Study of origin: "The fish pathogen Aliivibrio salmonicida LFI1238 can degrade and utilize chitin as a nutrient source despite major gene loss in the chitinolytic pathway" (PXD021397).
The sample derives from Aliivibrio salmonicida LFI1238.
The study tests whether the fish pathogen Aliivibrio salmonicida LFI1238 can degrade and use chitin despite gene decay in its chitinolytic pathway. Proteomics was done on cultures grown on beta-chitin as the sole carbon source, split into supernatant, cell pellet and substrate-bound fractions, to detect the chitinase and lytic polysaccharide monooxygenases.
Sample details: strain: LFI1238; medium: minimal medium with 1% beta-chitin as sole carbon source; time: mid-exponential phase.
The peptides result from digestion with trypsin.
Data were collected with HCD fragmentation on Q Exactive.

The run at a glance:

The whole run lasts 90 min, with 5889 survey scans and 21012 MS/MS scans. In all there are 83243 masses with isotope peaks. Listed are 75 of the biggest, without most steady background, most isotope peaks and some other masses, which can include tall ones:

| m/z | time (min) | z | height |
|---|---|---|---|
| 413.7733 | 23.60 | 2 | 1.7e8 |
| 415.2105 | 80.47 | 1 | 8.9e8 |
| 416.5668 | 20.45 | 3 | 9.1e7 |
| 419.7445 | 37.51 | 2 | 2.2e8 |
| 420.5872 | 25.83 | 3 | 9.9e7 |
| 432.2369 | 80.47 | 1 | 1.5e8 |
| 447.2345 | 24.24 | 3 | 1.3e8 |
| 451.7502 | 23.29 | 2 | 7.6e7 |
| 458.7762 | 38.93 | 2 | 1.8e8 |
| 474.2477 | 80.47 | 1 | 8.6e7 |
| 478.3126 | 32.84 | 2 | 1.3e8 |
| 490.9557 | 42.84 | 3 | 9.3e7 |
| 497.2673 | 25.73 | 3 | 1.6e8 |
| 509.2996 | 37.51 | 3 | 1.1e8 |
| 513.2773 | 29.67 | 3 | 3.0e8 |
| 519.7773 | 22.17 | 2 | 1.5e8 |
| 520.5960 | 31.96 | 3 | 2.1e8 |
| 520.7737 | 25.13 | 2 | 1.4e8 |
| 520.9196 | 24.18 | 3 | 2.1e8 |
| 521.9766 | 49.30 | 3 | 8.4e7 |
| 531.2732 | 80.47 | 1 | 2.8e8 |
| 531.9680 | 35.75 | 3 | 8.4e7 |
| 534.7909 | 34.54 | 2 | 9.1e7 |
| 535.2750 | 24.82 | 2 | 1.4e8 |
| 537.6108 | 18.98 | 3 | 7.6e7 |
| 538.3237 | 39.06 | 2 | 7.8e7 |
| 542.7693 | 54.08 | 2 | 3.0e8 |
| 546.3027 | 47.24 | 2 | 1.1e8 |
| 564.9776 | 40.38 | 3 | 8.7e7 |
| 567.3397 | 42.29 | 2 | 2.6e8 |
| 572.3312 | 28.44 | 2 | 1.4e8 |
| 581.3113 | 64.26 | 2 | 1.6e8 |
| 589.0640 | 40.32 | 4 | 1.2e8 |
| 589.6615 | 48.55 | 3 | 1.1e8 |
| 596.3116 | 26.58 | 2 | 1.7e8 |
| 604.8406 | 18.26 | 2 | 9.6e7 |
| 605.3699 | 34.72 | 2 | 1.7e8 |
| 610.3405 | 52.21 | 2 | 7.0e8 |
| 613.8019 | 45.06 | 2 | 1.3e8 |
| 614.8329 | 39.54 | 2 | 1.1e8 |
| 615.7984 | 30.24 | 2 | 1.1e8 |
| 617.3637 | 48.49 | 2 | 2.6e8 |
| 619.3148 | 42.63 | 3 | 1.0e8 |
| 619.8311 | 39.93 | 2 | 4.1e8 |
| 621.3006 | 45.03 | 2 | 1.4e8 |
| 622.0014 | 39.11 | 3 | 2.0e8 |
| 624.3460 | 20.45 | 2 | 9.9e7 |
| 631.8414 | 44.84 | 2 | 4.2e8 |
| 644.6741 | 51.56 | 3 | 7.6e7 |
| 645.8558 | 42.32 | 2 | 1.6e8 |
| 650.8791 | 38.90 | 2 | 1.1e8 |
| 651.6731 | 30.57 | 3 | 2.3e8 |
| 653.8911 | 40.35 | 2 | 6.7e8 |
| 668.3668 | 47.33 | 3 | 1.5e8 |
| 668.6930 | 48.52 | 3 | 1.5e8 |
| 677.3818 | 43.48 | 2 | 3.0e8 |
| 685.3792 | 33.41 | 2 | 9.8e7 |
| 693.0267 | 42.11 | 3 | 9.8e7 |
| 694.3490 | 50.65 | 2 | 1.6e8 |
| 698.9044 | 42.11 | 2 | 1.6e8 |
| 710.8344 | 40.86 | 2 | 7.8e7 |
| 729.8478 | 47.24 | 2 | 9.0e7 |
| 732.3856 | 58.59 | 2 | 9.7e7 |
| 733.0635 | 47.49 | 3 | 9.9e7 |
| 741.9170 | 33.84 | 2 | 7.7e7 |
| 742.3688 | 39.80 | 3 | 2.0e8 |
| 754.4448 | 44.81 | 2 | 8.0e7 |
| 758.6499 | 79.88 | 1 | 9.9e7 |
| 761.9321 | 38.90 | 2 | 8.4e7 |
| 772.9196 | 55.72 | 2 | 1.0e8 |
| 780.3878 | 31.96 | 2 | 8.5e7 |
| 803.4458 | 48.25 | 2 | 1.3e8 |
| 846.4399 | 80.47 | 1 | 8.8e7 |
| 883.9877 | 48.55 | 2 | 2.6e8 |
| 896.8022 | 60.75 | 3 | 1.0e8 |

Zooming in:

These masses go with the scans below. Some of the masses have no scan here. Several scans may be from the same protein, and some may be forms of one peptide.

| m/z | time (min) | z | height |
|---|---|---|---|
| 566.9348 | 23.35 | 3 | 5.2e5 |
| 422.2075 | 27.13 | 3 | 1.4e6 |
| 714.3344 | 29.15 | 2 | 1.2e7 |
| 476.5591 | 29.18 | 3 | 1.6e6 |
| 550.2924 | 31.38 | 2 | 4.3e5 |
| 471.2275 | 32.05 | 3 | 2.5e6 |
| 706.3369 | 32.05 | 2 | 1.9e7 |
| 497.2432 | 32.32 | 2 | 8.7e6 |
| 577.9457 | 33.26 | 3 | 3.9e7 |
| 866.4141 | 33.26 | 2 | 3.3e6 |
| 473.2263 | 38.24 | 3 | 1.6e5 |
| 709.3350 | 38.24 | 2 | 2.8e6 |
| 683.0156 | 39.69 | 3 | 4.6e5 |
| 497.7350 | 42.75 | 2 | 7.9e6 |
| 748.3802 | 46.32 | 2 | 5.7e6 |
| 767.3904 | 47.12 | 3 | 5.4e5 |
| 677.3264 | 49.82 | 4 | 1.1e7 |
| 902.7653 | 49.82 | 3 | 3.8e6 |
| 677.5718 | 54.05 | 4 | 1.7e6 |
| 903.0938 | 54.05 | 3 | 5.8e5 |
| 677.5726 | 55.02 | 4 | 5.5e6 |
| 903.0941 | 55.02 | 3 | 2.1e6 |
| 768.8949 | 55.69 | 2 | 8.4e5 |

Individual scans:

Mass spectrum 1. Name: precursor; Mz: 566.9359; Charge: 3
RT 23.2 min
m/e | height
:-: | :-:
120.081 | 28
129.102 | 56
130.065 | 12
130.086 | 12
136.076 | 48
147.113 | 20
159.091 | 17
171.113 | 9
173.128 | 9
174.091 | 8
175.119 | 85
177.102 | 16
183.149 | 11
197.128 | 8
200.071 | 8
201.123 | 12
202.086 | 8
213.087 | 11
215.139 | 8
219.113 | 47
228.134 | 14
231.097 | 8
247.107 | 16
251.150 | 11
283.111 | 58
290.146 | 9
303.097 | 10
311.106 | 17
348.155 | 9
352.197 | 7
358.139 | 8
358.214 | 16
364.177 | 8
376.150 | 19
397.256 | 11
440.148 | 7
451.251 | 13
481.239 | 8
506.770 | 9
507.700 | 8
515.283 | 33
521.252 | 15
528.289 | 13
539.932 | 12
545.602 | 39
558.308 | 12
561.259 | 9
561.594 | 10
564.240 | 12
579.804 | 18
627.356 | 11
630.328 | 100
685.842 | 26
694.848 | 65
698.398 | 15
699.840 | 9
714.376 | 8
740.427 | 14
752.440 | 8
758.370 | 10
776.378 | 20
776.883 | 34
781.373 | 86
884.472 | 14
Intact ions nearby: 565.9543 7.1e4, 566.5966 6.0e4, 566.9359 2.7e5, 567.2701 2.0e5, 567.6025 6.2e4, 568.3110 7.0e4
Peptide call: M[+15.9949]YETEQWAVVRDR (very strong)
From: Exported protein (VSAL_I2192, B6EIK7)
Interpreted peaks: 630.328 (y(10)^2); 175.119 (y(1)); 694.848 (y(11)^2); 283.111 (a(2)); 136.076 (imm(Y)); 545.602 (p-64^3); 776.883 (y(12)^2 M+1); 515.283 (y(8)^2); 685.842 (y(11)-18^2); 776.378 (y(12)^2); 376.150 (b(3)-64); 579.804 (y(9)^2); 159.091 (imm(W)); 311.106 (b(2)); 247.107 (b(2)-64); 358.214 (y(6)^2); 698.398 (y(6)-17); 884.472 (y(7)-17); 451.251 (y(7)^2); 528.289 (y(4)-17); 627.356 (y(5)-17); 213.087 (internal ET-18); 561.594 (p-17^3 M+1); 506.770 (y(8)-17^2); 290.146 (y(2)); 561.259 (p-17^3); 171.113 (internal AV); 231.097 (internal ET); 440.148 (b(3))

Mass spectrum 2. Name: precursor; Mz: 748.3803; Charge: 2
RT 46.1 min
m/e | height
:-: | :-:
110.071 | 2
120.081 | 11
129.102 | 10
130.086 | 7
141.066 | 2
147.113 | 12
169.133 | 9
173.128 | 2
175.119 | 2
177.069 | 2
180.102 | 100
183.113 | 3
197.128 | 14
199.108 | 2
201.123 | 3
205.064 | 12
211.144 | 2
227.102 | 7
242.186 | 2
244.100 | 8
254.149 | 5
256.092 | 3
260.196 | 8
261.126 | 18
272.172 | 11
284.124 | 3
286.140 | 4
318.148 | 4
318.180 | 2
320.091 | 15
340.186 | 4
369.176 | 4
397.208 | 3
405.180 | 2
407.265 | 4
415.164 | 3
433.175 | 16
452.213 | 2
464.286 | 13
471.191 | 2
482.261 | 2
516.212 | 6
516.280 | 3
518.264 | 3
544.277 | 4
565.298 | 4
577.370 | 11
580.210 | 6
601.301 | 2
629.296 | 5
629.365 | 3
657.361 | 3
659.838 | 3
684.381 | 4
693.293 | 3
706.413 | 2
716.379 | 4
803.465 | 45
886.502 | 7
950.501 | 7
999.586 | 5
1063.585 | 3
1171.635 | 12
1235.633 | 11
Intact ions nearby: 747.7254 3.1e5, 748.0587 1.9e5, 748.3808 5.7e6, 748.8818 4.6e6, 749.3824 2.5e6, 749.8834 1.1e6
Peptide call: IM[+15.9949]GDLM[+15.9949]PELGFLK (very strong)
From: Exported protein (VSAL_I2192, B6EIK7)
Interpreted peaks: 803.465 (y(7)); 261.126 (b(2)); 433.175 (b(4)); 320.091 (internal M[+15.9949]GD); 197.128 (b(2)-64); 464.286 (y(4)); 147.113 (y(1)); 1171.635 (y(11)-64); 120.081 (imm(F)); 1235.633 (y(11)); 577.370 (y(5)); 129.102 (y(1)-18); 260.196 (y(2)); 886.502 (y(8)-64); 130.086 (y(1)-17); 950.501 (y(8)); 254.149 (b(3)-64); 999.586 (y(9)-64); 629.296 (b(6)-64); 369.176 (b(4)-64); 340.186 (internal PEL); 318.148 (b(3)); 544.277 (internal PELGF); 716.379 (p-64^2); 286.140 (internal GDL); 407.265 (y(3)); 1063.585 (y(9)); 657.361 (internal PELGFL); 397.208 (internal PELG); 693.293 (b(6)); 415.164 (b(4)-18); 318.180 (internal LGF); 405.180 (a(4)); 482.261 (b(5)-64); 706.413 (y(6)); 242.186 (y(2)-18)

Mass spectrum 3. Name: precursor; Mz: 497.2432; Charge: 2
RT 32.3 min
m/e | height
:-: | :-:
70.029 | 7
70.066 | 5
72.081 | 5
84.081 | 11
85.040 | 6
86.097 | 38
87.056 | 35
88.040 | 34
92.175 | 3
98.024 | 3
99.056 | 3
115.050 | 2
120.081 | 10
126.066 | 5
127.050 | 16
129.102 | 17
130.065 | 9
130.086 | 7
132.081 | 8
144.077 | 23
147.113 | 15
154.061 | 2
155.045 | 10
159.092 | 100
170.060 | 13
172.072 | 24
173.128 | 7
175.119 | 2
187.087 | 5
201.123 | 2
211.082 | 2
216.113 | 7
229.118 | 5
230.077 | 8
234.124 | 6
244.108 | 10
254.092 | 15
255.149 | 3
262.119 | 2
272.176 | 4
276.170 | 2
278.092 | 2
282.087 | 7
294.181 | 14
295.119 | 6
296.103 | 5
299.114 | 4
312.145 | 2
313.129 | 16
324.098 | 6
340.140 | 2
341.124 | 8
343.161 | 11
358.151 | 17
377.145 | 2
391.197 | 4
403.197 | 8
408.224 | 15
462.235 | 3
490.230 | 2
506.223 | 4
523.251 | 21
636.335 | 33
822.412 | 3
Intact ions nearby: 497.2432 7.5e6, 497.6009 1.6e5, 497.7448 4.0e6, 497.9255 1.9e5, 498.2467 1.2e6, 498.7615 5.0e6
Peptide call: NGWIDNFK (very strong)
From: Exported protein (VSAL_I2192, B6EIK7)
Interpreted peaks: 159.092 (imm(W)); 86.097 (imm(L/I)); 87.056 (a(1)); 88.040 (imm(D)); 636.335 (y(5)); 172.072 (b(2)); 144.077 (a(2)); 523.251 (y(4)); 129.102 (y(1)-18); 358.151 (b(3)); 408.224 (y(3)); 147.113 (y(1)); 294.181 (y(2)); 343.161 (internal IDN); 84.081 (imm(K-17)); 120.081 (imm(F)); 155.045 (b(2)-17); 244.108 (internal GW); 403.197 (y(6)-17^2); 341.124 (b(3)-17); 230.077 (internal DN); 216.113 (internal GW-28); 130.086 (y(1)-17); 234.124 (internal NF-28); 229.118 (internal ID); 391.197 (y(3)-17); 506.223 (y(4)-17); 822.412 (y(6)); 276.170 (y(2)-18); 154.061 (b(2)-18); 377.145 (internal DNF); 490.230 (internal IDNF); 201.123 (internal ID-28); 340.140 (b(3)-18); 262.119 (internal NF)

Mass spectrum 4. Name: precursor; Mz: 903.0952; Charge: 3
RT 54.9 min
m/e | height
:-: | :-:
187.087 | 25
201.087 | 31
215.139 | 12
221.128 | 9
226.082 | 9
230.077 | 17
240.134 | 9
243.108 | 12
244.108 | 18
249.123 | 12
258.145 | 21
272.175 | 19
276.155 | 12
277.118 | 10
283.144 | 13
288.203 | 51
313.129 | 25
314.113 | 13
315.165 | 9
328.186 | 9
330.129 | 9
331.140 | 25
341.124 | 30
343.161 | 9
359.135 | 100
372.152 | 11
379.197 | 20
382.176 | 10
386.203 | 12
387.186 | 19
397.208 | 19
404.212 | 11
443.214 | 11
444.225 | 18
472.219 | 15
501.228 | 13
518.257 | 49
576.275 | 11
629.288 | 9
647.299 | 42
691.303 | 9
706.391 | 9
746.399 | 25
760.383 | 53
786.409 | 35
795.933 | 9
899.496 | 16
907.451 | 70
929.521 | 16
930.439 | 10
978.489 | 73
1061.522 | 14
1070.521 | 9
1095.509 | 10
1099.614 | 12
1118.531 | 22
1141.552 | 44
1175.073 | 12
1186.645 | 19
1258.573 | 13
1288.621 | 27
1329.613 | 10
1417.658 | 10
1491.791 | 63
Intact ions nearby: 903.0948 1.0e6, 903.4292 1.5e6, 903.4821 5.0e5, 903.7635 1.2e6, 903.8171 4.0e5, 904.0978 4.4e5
Peptide call: N[+0.9840]GWIDNFKADKEFYAFLENQEK (strong)
From: Exported protein (VSAL_I2192, B6EIK7)
Interpreted peaks: 359.135 (b(3)); 978.489 (y(8)); 907.451 (y(7)); 760.383 (y(6)); 518.257 (y(4)); 1141.552 (y(9)); 647.299 (y(5)); 341.124 (b(3)-18); 1288.621 (y(10)); 331.140 (a(3)); 1118.531 (y(18)^2); 258.145 (y(2)-18); 387.186 (y(3)-17); 244.108 (internal GW); 444.225 (a(4)); 230.077 (internal DN); 472.219 (b(4)); 501.228 (y(4)-17); 276.155 (y(2)); 386.203 (y(3)-18); 243.108 (internal NQ); 249.123 (internal EF-28); 1175.073 (y(19)^2); 372.152 (internal ENQ); 404.212 (y(3)); 1417.658 (y(11)); 382.176 (internal FYA); 1095.509 (b(18)^2); 277.118 (internal EF); 315.165 (internal KAD); 343.161 (internal IDN); 629.288 (y(5)-18)

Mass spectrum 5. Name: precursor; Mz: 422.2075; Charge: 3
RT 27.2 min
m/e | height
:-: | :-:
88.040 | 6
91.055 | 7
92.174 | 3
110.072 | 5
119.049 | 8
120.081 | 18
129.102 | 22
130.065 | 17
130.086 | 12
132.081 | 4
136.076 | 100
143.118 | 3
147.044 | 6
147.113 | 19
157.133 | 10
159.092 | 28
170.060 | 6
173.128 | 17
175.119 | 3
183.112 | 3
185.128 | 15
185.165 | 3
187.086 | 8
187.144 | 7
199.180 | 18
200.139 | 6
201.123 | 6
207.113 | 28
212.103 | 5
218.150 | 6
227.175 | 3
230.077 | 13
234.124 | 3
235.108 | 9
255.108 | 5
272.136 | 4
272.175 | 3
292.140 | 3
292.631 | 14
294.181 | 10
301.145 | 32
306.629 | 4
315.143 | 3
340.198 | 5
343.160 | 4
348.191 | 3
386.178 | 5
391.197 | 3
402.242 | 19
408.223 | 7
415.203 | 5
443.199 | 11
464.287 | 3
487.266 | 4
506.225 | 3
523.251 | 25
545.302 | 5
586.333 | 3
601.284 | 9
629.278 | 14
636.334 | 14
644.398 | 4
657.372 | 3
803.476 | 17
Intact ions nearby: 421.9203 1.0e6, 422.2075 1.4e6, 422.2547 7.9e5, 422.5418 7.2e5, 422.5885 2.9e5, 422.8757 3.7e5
Against scan 3, the neutral mass is about 271.13 Da heavier. The peaks in common include scan 3's y(1), y(2), y(3), y(4) and y(5). Moved by the same mass: scan 3's b(2) to 443.199 (b(4) here), b(3) to 629.278 (b(5) here).
Peptide call: DRNGWIDNFK (very strong)
From: Exported protein (VSAL_I2192, B6EIK7)
Interpreted peaks: 159.092 (imm(W)); 523.251 (y(4)); 129.102 (y(1)-18); 147.113 (y(1)); 120.081 (imm(F)); 636.334 (y(5)); 629.278 (b(5)); 130.086 (y(1)-17); 443.199 (b(4)); 294.181 (y(2)); 601.284 (a(5)); 408.223 (y(3)); 88.040 (a(1)); 415.203 (a(4)); 255.108 (b(2)-17); 386.178 (b(3)); 343.160 (internal IDN); 306.629 (b(5)-17^2); 272.136 (b(2)); 506.225 (y(4)-17); 391.197 (y(3)-17); 315.143 (b(5)^2)

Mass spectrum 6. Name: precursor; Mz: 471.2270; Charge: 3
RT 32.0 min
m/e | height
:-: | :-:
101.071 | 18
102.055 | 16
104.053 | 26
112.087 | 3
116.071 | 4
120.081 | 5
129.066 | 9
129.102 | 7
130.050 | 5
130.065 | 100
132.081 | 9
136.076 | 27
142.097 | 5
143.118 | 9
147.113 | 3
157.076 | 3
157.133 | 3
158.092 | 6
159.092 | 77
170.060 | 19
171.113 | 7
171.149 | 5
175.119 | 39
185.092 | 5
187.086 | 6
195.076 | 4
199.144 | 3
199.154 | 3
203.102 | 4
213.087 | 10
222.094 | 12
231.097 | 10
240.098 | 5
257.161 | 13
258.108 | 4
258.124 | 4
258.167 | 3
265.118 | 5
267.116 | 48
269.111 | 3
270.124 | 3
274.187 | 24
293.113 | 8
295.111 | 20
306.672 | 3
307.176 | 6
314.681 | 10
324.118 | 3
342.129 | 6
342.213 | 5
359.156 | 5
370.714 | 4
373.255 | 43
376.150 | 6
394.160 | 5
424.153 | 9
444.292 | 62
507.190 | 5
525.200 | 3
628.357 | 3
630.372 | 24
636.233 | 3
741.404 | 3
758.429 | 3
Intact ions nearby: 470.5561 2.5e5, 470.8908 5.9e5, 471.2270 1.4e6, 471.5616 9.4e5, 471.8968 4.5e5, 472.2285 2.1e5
Peptide call: MYETEQWAVVR (very strong)
From: Exported protein (VSAL_I2192, B6EIK7)
Interpreted peaks: 159.092 (imm(W)); 444.292 (y(4)); 267.116 (a(2)); 373.255 (y(3)); 175.119 (y(1)); 136.076 (imm(Y)); 104.053 (imm(M)); 274.187 (y(2)); 630.372 (y(5)); 295.111 (b(2)); 101.071 (imm(Q)); 102.055 (imm(E)); 257.161 (y(2)-17); 213.087 (internal ET-18); 231.097 (internal ET); 424.153 (b(3)); 143.118 (internal AV-28); 293.113 (internal YE); 171.113 (internal AV); 158.092 (y(1)-17); 376.150 (internal YET-18); 307.176 (y(5)-17^2); 240.098 (internal EQ-18); 265.118 (internal YE-28); 171.149 (internal VV-28); 507.190 (b(4)-18); 394.160 (internal YET); 359.156 (internal TEQ); 203.102 (internal ET-28); 258.108 (internal EQ); 258.124 (internal WA); 525.200 (b(4)); 741.404 (y(6)-17); 199.144 (internal VV); 112.087 (imm(R-17)); 636.233 (b(5)-18); 758.429 (y(6))

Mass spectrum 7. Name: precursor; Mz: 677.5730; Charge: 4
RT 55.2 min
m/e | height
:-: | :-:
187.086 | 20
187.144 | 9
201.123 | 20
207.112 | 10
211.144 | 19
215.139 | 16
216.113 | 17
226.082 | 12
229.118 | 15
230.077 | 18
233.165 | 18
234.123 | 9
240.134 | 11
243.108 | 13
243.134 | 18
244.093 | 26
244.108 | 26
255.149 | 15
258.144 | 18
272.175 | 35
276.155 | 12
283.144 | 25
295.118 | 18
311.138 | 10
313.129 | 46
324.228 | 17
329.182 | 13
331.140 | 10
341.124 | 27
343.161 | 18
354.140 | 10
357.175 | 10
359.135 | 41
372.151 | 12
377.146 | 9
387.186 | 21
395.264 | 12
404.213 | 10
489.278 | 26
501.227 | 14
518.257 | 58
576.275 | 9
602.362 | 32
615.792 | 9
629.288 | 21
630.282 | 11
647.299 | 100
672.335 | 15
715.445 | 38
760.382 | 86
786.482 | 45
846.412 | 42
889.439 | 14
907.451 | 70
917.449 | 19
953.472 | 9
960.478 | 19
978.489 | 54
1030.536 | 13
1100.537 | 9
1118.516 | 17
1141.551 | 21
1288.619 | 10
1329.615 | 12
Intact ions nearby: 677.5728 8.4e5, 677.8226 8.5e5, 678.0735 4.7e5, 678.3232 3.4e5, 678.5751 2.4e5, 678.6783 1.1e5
The same neutral mass as scan 4, in a different charge state and at about the same time. The peaks in common include scan 4's y(3), y(4), y(5), y(6), y(7), y(8), y(9) and y(10).
Peptide call: N[+0.9840]GWIDNFKADKEFYAFLENQEK (strong)
From: Exported protein (VSAL_I2192, B6EIK7)
Interpreted peaks: 647.299 (y(5)); 760.382 (y(6)); 907.451 (y(7)); 518.257 (y(4)); 978.489 (y(8)); 359.135 (b(3)); 341.124 (b(3)-18); 244.108 (internal GW); 244.093 (internal EN); 283.144 (internal FY-28); 629.288 (y(5)-18); 1141.551 (y(9)); 387.186 (y(3)-17); 201.123 (internal ID-28); 960.478 (y(8)-18); 343.161 (internal IDN); 230.077 (internal DN); 243.134 (internal LE); 258.144 (y(2)-18); 216.113 (internal GW-28); 215.139 (internal LE-28); 229.118 (internal ID); 501.227 (y(4)-17); 889.439 (y(7)-18); 243.108 (internal NQ); 372.151 (internal ENQ); 276.155 (y(2)); 226.082 (internal EN-18); 331.140 (a(3)); 354.140 (internal ENQ-18); 357.175 (internal LEN); 404.213 (y(3)); 1288.619 (y(10)); 311.138 (internal FY); 377.146 (internal DNF)

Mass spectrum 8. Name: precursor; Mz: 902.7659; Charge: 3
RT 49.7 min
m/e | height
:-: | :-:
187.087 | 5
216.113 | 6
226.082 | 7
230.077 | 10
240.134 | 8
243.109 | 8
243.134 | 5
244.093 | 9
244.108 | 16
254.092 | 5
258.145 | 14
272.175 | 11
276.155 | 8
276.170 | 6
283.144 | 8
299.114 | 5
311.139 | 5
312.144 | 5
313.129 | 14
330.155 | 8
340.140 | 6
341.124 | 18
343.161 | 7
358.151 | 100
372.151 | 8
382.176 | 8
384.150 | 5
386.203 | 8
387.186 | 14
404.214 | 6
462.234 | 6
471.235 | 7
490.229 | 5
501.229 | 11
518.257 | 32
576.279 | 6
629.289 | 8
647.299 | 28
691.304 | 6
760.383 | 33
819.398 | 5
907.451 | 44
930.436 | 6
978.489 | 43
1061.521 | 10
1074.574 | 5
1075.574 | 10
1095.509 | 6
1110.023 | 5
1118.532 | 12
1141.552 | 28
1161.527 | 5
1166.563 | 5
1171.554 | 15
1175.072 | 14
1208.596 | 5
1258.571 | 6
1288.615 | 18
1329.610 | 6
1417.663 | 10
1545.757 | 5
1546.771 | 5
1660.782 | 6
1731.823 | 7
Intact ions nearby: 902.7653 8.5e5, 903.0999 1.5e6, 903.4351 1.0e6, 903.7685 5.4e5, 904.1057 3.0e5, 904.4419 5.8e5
Compared with scan 7, the neutral mass is about 0.99 Da lighter. The peaks in common include scan 7's y(3), y(4), y(5), y(6), y(7), y(8), y(9) and y(10). Moved by the same mass: that scan's b(3) to 358.151.
Peptide call: NGWIDNFKADKEFYAFLENQEK (very strong)
From: Exported protein (VSAL_I2192, B6EIK7)
Interpreted peaks: 358.151 (b(3)); 907.451 (y(7)); 978.489 (y(8)); 760.383 (y(6)); 518.257 (y(4)); 647.299 (y(5)); 1141.552 (y(9)); 341.124 (b(3)-17); 1288.615 (y(10)); 244.108 (internal GW); 1175.072 (y(19)^2); 387.186 (y(3)-17); 258.145 (y(2)-18); 1118.532 (y(18)^2); 501.229 (y(4)-17); 1417.663 (y(11)); 230.077 (internal DN); 244.093 (internal EN); 330.155 (a(3)); 629.289 (y(5)-18); 372.151 (internal ENQ); 243.109 (internal NQ); 276.155 (y(2)); 386.203 (y(3)-18); 382.176 (internal FYA); 283.144 (internal FY-28); 1731.823 (y(14)); 343.161 (internal IDN); 226.082 (internal EN-18); 471.235 (b(4)); 404.214 (y(3)); 276.170 (internal FK); 216.113 (internal GW-28); 340.140 (b(3)-18); 1660.782 (y(13)); 462.234 (internal FKAD); 490.229 (internal IDNF); 1546.771 (y(12) M+1); 1166.563 (y(19)-17^2); 243.134 (internal LE); 1161.527 (b(10)); 1545.757 (y(12)); 311.139 (internal FY); 1110.023 (y(18)-17^2)

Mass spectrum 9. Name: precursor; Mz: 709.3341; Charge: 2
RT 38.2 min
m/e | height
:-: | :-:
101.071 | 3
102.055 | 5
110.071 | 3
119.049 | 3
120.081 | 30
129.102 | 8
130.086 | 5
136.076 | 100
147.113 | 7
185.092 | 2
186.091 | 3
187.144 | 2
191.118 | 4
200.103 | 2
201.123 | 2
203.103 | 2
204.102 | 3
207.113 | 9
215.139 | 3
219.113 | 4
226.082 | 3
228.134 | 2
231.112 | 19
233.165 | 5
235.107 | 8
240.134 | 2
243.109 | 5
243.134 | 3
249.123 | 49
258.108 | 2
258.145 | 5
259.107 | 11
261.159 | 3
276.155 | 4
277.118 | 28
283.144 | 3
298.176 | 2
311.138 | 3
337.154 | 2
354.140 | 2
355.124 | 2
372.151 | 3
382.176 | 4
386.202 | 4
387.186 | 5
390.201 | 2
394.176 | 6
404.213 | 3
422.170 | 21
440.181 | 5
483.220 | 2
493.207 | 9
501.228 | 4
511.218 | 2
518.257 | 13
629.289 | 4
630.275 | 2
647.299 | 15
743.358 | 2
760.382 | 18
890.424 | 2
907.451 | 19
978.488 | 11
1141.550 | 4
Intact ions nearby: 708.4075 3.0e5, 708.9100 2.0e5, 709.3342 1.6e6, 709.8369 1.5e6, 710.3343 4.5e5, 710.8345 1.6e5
Against scan 8, the neutral mass is about 1288.62 Da lighter. The peaks in common include scan 8's y(2), y(3), y(4), y(5), y(6), y(7), y(8) and y(9).
Peptide call: EFYAFLENQEK (very strong)
From: Exported protein (VSAL_I2192, B6EIK7)
Interpreted peaks: 136.076 (imm(Y)); 249.123 (a(2)); 120.081 (imm(F)); 277.118 (b(2)); 422.170 (b(3)-18); 907.451 (y(7)); 760.382 (y(6)); 647.299 (y(5)); 518.257 (y(4)); 259.107 (b(2)-18); 978.488 (y(8)); 207.113 (internal YA-28); 493.207 (b(4)-18); 129.102 (y(1)-18); 235.107 (internal YA); 147.113 (y(1)); 233.165 (internal FL-28); 440.181 (b(3)); 130.086 (y(1)-17); 387.186 (y(3)-17); 243.109 (internal NQ); 258.145 (y(2)-18); 102.055 (a(1)); 1141.550 (y(9)); 219.113 (internal AF); 191.118 (internal AF-28); 501.228 (y(4)-17); 629.289 (y(5)-18); 276.155 (y(2)); 386.202 (y(3)-18); 382.176 (internal FYA); 243.134 (internal LE); 215.139 (internal LE-28); 283.144 (internal FY-28); 372.151 (internal ENQ); 404.213 (y(3)); 261.159 (internal FL); 101.071 (imm(Q)); 311.138 (internal FY); 354.140 (internal ENQ-18); 258.108 (internal QE); 483.220 (a(4)); 890.424 (y(7)-17); 390.201 (internal FLE); 511.218 (b(4)); 630.275 (y(5)-17); 743.358 (y(6)-17)

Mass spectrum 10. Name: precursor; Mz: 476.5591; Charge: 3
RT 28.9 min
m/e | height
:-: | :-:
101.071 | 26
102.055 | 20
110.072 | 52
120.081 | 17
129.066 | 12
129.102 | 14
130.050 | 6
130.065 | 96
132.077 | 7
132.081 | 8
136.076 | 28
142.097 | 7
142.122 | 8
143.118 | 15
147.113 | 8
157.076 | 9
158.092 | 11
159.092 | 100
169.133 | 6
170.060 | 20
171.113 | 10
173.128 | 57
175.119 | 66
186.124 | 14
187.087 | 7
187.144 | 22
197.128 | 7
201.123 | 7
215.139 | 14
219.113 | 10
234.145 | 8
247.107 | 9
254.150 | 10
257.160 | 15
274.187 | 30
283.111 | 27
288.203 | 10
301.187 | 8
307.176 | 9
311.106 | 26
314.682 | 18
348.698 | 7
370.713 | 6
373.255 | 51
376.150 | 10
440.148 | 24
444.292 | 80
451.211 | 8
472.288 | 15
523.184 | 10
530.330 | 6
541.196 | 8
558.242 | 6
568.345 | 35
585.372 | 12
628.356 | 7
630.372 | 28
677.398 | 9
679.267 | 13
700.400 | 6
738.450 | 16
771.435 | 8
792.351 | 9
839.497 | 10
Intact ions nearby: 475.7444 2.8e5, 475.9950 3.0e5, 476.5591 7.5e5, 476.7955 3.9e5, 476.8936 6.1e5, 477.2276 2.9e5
Compared with scan 6, this peptide measures about 16.00 Da heavier. Recurring here: scan 6's y(1), y(2), y(3), y(4) and y(5). Shifted by that mass: that scan's b(2) to 311.106, b(3) to 440.148, b(4) to 541.196.
Peptide call: M[+15.9949]YETEQWAVVR (very strong)
From: Exported protein (VSAL_I2192, B6EIK7)
Interpreted peaks: 159.092 (imm(W)); 444.292 (y(4)); 175.119 (y(1)); 373.255 (y(3)); 274.187 (y(2)); 630.372 (y(5)); 136.076 (imm(Y)); 283.111 (a(2)); 311.106 (b(2)); 101.071 (imm(Q)); 440.148 (b(3)); 102.055 (imm(E)); 143.118 (internal AV-28); 257.160 (y(2)-17); 158.092 (y(1)-17); 171.113 (internal AV); 523.184 (b(4)-18); 376.150 (b(3)-64); 247.107 (b(2)-64); 307.176 (y(5)-17^2); 541.196 (b(4))
Likely interfering peptide: SLYERDDLHADLPSIR, charge 4, m/z 475.75; its peaks: 201.123 (b(2)); 288.203 (y(2)); 472.288 (y(4)); 585.372 (y(5)); 700.400 (y(6)); 771.435 (y(7))

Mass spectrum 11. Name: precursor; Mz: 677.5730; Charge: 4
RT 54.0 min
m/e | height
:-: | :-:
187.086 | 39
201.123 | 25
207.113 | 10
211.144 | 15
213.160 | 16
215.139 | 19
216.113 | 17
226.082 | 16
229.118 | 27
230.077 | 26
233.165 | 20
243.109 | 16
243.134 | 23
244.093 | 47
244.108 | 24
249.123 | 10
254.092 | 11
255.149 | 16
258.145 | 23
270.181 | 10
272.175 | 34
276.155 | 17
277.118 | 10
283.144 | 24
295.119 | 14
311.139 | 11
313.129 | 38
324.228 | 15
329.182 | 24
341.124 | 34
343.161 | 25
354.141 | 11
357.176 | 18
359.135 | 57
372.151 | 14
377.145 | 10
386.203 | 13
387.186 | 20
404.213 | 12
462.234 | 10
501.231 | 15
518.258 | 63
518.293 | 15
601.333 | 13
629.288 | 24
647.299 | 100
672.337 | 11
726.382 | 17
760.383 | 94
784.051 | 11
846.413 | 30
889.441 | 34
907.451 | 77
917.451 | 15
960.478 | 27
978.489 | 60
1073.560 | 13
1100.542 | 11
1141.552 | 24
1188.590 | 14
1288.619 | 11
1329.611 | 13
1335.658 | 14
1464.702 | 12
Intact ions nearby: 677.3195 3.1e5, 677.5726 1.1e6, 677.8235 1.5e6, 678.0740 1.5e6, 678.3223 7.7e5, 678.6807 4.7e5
Same precursor as scan 7. The peaks in common include that scan's y(3), y(4), y(5), y(6), y(7), y(8), y(9) and y(10).
Peptide call: N[+0.9840]GWIDNFKADKEFYAFLENQEK (strong)
From: Exported protein (VSAL_I2192, B6EIK7)
Interpreted peaks: 647.299 (y(5)); 760.383 (y(6)); 907.451 (y(7)); 518.258 (y(4)); 978.489 (y(8)); 359.135 (b(3)); 244.093 (internal EN); 889.441 (y(7)-18); 341.124 (b(3)-18); 960.478 (y(8)-18); 229.118 (internal ID); 230.077 (internal DN); 201.123 (internal ID-28); 343.161 (internal IDN); 1141.552 (y(9)); 629.288 (y(5)-18); 244.108 (internal GW); 283.144 (internal FY-28); 243.134 (internal LE); 258.145 (y(2)-18); 387.186 (y(3)-17); 215.139 (internal LE-28); 357.176 (internal LEN); 276.155 (y(2)); 216.113 (internal GW-28); 243.109 (internal NQ); 226.082 (internal EN-18); 501.231 (y(4)-17); 372.151 (internal ENQ); 386.203 (y(3)-18); 404.213 (y(3)); 354.141 (internal ENQ-18); 311.139 (internal FY); 1288.619 (y(10)); 249.123 (internal EF-28); 277.118 (internal EF); 377.145 (internal DNF); 462.234 (internal FKAD)

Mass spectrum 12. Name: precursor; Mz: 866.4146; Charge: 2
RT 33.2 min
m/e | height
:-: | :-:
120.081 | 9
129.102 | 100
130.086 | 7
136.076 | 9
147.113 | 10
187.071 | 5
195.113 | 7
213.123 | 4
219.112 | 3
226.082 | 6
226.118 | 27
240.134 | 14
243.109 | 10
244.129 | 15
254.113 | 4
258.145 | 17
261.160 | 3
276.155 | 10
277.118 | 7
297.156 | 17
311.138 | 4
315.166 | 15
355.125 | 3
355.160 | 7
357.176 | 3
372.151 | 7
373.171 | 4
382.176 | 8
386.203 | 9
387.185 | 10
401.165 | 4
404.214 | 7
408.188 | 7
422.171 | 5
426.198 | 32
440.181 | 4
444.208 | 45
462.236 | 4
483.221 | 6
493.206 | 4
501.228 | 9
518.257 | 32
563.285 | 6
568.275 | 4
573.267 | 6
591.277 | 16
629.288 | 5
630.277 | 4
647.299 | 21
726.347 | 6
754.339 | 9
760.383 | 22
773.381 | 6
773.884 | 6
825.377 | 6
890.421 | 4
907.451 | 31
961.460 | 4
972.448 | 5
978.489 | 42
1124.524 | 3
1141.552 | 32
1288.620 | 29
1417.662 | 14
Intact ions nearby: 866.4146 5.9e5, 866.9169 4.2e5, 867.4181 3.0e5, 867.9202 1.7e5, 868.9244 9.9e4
Relative to scan 9, the neutral mass is about 314.16 Da heavier. Shared peaks include that scan's y(2), y(3), y(4), y(5), y(6), y(7), y(8) and y(9). Moved by the same mass: scan 9's b(2) to 591.277 (b(5) here), b(3) to 754.339 (b(6) here), b(4) to 825.377 (b(7) here).
Peptide call: ADKEFYAFLENQEK (very strong)
From: Exported protein (VSAL_I2192, B6EIK7)
Interpreted peaks: 129.102 (y(1)-18); 444.208 (b(4)); 978.489 (y(8)); 518.257 (y(4)); 426.198 (b(4)-18); 1141.552 (y(9)); 907.451 (y(7)); 1288.620 (y(10)); 760.383 (y(6)); 647.299 (y(5)); 297.156 (b(3)-18); 258.145 (y(2)-18); 591.277 (b(5)); 244.129 (internal DK); 315.166 (b(3)); 1417.662 (y(11)); 147.113 (y(1)); 276.155 (y(2)); 387.185 (y(3)-17); 243.109 (internal NQ); 120.081 (imm(F)); 136.076 (imm(Y)); 754.339 (b(6)); 386.203 (y(3)-18); 501.228 (y(4)-17); 382.176 (internal FYA); 355.160 (internal DKE-18); 130.086 (y(1)-17); 372.151 (internal ENQ); 404.214 (y(3)); 277.118 (internal EF); 773.884 (y(12)^2 M+1); 825.377 (b(7)); 726.347 (a(6)); 573.267 (b(5)-18); 773.381 (y(12)^2); 563.285 (a(5)); 187.071 (b(2)); 629.288 (y(5)-18); 422.171 (internal EFY-18); 972.448 (b(8)); 890.421 (y(7)-17); 311.138 (internal FY); 440.181 (internal EFY); 373.171 (internal DKE); 961.460 (y(8)-17); 630.277 (y(5)-17); 568.275 (internal KEFY); 1124.524 (y(9)-17); 219.112 (internal AF); 357.176 (internal LEN); 261.160 (internal FL)

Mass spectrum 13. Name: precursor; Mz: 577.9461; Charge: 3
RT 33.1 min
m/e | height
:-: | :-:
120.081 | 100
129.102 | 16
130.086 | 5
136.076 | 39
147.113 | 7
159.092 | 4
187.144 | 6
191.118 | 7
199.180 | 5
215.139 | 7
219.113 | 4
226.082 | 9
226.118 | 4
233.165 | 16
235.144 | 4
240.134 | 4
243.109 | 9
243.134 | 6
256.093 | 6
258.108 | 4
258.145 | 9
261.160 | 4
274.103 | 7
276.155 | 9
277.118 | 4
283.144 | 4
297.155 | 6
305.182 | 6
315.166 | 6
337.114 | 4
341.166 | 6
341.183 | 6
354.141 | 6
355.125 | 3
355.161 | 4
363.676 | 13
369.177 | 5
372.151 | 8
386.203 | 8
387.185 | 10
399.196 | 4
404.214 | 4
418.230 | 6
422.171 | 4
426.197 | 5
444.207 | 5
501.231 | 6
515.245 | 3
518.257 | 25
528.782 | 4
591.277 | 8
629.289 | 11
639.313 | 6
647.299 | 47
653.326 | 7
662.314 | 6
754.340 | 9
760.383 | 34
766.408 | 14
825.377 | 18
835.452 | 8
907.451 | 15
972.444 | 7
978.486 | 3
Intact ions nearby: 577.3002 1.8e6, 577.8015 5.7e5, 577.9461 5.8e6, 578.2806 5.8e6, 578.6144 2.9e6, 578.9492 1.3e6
Same neutral mass as scan 12, in a different charge state and at about the same time. The peaks in common include that scan's y(1), y(2), y(3), y(4), y(5), y(6), y(7) and y(8).
Peptide call: ADKEFYAFLENQEK (very strong)
From: Exported protein (VSAL_I2192, B6EIK7)
Interpreted peaks: 120.081 (imm(F)); 647.299 (y(5)); 136.076 (imm(Y)); 760.383 (y(6)); 518.257 (y(4)); 825.377 (b(7)); 233.165 (internal FL-28); 129.102 (y(1)-18); 907.451 (y(7)); 629.289 (y(5)-18); 387.185 (y(3)-17); 243.109 (internal NQ); 754.340 (b(6)); 276.155 (y(2)); 258.145 (y(2)-18); 386.203 (y(3)-18); 591.277 (b(5)); 372.151 (internal ENQ); 215.139 (internal LE-28); 972.444 (b(8)); 191.118 (internal AF-28); 147.113 (y(1)); 354.141 (internal ENQ-18); 501.231 (y(4)-17); 243.134 (internal LE); 315.166 (b(3)); 297.155 (b(3)-18); 444.207 (b(4)); 130.086 (y(1)-17); 426.197 (b(4)-18); 277.118 (internal EF); 261.160 (internal FL); 404.214 (y(3)); 258.108 (internal QE); 219.113 (internal AF); 978.486 (y(8))
Likely interfering peptide: GDTILNSFTGK, charge 2, m/z 576.80; its peaks: 274.103 (b(3)); 305.182 (y(3)); 653.326 (y(6)); 766.408 (y(7))

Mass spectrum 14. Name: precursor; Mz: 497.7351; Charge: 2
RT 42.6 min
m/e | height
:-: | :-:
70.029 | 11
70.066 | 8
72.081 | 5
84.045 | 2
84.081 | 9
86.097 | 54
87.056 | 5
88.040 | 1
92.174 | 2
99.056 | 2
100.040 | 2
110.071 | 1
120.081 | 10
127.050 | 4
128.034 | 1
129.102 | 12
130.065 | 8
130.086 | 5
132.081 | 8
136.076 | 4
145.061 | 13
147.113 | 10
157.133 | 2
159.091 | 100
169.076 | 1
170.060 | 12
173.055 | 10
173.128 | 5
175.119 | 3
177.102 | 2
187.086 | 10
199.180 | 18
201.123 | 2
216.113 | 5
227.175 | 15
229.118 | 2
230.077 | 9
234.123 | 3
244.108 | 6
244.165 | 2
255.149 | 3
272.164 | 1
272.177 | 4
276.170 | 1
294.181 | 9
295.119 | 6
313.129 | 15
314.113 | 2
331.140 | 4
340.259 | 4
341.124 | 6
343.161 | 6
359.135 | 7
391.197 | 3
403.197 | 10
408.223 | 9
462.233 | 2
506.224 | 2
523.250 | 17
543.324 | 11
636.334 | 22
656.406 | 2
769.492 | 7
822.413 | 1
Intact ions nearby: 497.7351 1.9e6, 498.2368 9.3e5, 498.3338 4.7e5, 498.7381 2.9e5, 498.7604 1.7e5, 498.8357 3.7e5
Relative to scan 3, the neutral mass is about 0.98 Da heavier. Recurring here: scan 3's y(1), y(2), y(3), y(4), y(5) and y(6). Shifted by that mass: that scan's b(2) to 173.055, b(3) to 359.135.
Peptide call: N[+0.9840]GWIDNFK (very strong)
From: Exported protein (VSAL_I2192, B6EIK7)
Interpreted peaks: 159.091 (imm(W)); 86.097 (imm(L/I)); 636.334 (y(5)); 523.250 (y(4)); 145.061 (a(2)); 129.102 (y(1)-18); 173.055 (b(2)); 147.113 (y(1)); 120.081 (imm(F)); 403.197 (y(6)-17^2); 294.181 (y(2)); 84.081 (imm(K-17)); 408.223 (y(3)); 230.077 (internal DN); 359.135 (b(3)); 343.161 (internal IDN); 244.108 (internal GW); 341.124 (b(3)-18); 216.113 (internal GW-28); 130.086 (y(1)-17); 87.056 (imm(N)); 331.140 (a(3)); 391.197 (y(3)-17); 229.118 (internal ID); 506.224 (y(4)-17); 201.123 (internal ID-28); 276.170 (y(2)-18); 822.413 (y(6)); 88.040 (a(1))

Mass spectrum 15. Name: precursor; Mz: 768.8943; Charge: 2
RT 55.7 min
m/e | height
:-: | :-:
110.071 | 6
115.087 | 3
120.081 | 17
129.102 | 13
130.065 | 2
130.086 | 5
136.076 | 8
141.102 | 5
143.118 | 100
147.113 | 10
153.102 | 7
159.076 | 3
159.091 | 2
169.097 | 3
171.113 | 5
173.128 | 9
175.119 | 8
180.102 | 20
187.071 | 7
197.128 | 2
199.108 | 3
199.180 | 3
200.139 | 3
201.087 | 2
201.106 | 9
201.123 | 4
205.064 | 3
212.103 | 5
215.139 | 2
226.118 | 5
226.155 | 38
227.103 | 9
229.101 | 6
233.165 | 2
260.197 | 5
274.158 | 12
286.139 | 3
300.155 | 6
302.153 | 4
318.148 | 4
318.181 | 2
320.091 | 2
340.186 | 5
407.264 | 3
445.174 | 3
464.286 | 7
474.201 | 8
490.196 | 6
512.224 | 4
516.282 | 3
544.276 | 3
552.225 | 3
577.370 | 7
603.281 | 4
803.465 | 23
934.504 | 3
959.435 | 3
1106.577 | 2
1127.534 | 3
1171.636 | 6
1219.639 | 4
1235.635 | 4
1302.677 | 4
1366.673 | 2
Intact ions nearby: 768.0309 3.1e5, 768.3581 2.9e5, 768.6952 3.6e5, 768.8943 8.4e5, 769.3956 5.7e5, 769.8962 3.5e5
Against scan 2, the neutral mass is about 41.03 Da heavier. Shared peaks include that scan's y(1), y(2), y(3), y(4), y(5) and y(7).
Peptide call: [+57.0215]-IM[+15.9949]GDLMPELGFLK (strong)
From: Exported protein (VSAL_I2192, B6EIK7)
Interpreted peaks: 143.118 (a(1)); 803.465 (y(7)); 120.081 (imm(F)); 129.102 (y(1)-18); 147.113 (y(1)); 227.103 (internal PE); 201.106 (internal MP-28); 464.286 (y(4)); 577.370 (y(5)); 300.155 (internal ELG); 490.196 (b(4)); 229.101 (internal MP); 130.086 (y(1)-17); 340.186 (internal PEL); 260.197 (y(2)); 171.113 (b(1)); 1219.639 (y(11)); 318.148 (b(2)); 603.281 (b(5)); 1302.677 (y(12)-64); 199.108 (internal PE-28); 544.276 (internal PELGF); 286.139 (internal GDL); 934.504 (y(8)); 205.064 (internal M[+15.9949]G); 407.264 (y(3)); 320.091 (internal M[+15.9949]GD); 318.181 (internal LGF); 1366.673 (y(12))

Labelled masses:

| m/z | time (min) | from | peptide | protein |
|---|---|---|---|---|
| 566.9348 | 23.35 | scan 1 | M[+15.9949]YETEQWAVVRDR | Exported protein (B6EIK7) |
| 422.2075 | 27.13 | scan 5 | DRNGWIDNFK | Exported protein (B6EIK7) |
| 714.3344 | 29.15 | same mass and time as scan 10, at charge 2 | M[+15.9949]YETEQWAVVR | Exported protein (B6EIK7) |
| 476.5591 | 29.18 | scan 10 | M[+15.9949]YETEQWAVVR | Exported protein (B6EIK7) |
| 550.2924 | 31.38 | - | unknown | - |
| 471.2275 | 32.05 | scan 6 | MYETEQWAVVR | Exported protein (B6EIK7) |
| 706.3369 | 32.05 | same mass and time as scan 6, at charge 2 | MYETEQWAVVR | Exported protein (B6EIK7) |
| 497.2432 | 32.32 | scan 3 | NGWIDNFK | Exported protein (B6EIK7) |
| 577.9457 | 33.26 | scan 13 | ADKEFYAFLENQEK | Exported protein (B6EIK7) |
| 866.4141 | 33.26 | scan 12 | ADKEFYAFLENQEK | Exported protein (B6EIK7) |
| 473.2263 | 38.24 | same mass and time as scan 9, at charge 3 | EFYAFLENQEK | Exported protein (B6EIK7) |
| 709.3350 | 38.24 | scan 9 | EFYAFLENQEK | Exported protein (B6EIK7) |
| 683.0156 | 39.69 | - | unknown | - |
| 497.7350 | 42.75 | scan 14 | N[+0.9840]GWIDNFK | Exported protein (B6EIK7) |
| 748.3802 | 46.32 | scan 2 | IM[+15.9949]GDLM[+15.9949]PELGFLK | Exported protein (B6EIK7) |
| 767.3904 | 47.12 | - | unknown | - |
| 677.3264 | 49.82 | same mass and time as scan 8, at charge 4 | NGWIDNFKADKEFYAFLENQEK | Exported protein (B6EIK7) |
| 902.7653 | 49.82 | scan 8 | NGWIDNFKADKEFYAFLENQEK | Exported protein (B6EIK7) |
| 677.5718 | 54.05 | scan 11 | N[+0.9840]GWIDNFKADKEFYAFLENQEK | Exported protein (B6EIK7) |
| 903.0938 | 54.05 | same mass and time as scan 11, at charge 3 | N[+0.9840]GWIDNFKADKEFYAFLENQEK | Exported protein (B6EIK7) |
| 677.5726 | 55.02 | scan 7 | N[+0.9840]GWIDNFKADKEFYAFLENQEK | Exported protein (B6EIK7) |
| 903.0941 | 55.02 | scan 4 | N[+0.9840]GWIDNFKADKEFYAFLENQEK | Exported protein (B6EIK7) |
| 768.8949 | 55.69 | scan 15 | [+57.0215]-IM[+15.9949]GDLMPELGFLK | Exported protein (B6EIK7) |

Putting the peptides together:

- Scans 1, 2, 3, 4, 5, 6, 7, 8, 9, 10, 11, 12, 13, 14 and 15: 8 peptides of Exported protein (VSAL_I2192, B6EIK7). These scans cover residues 281-328 of its 328 residues.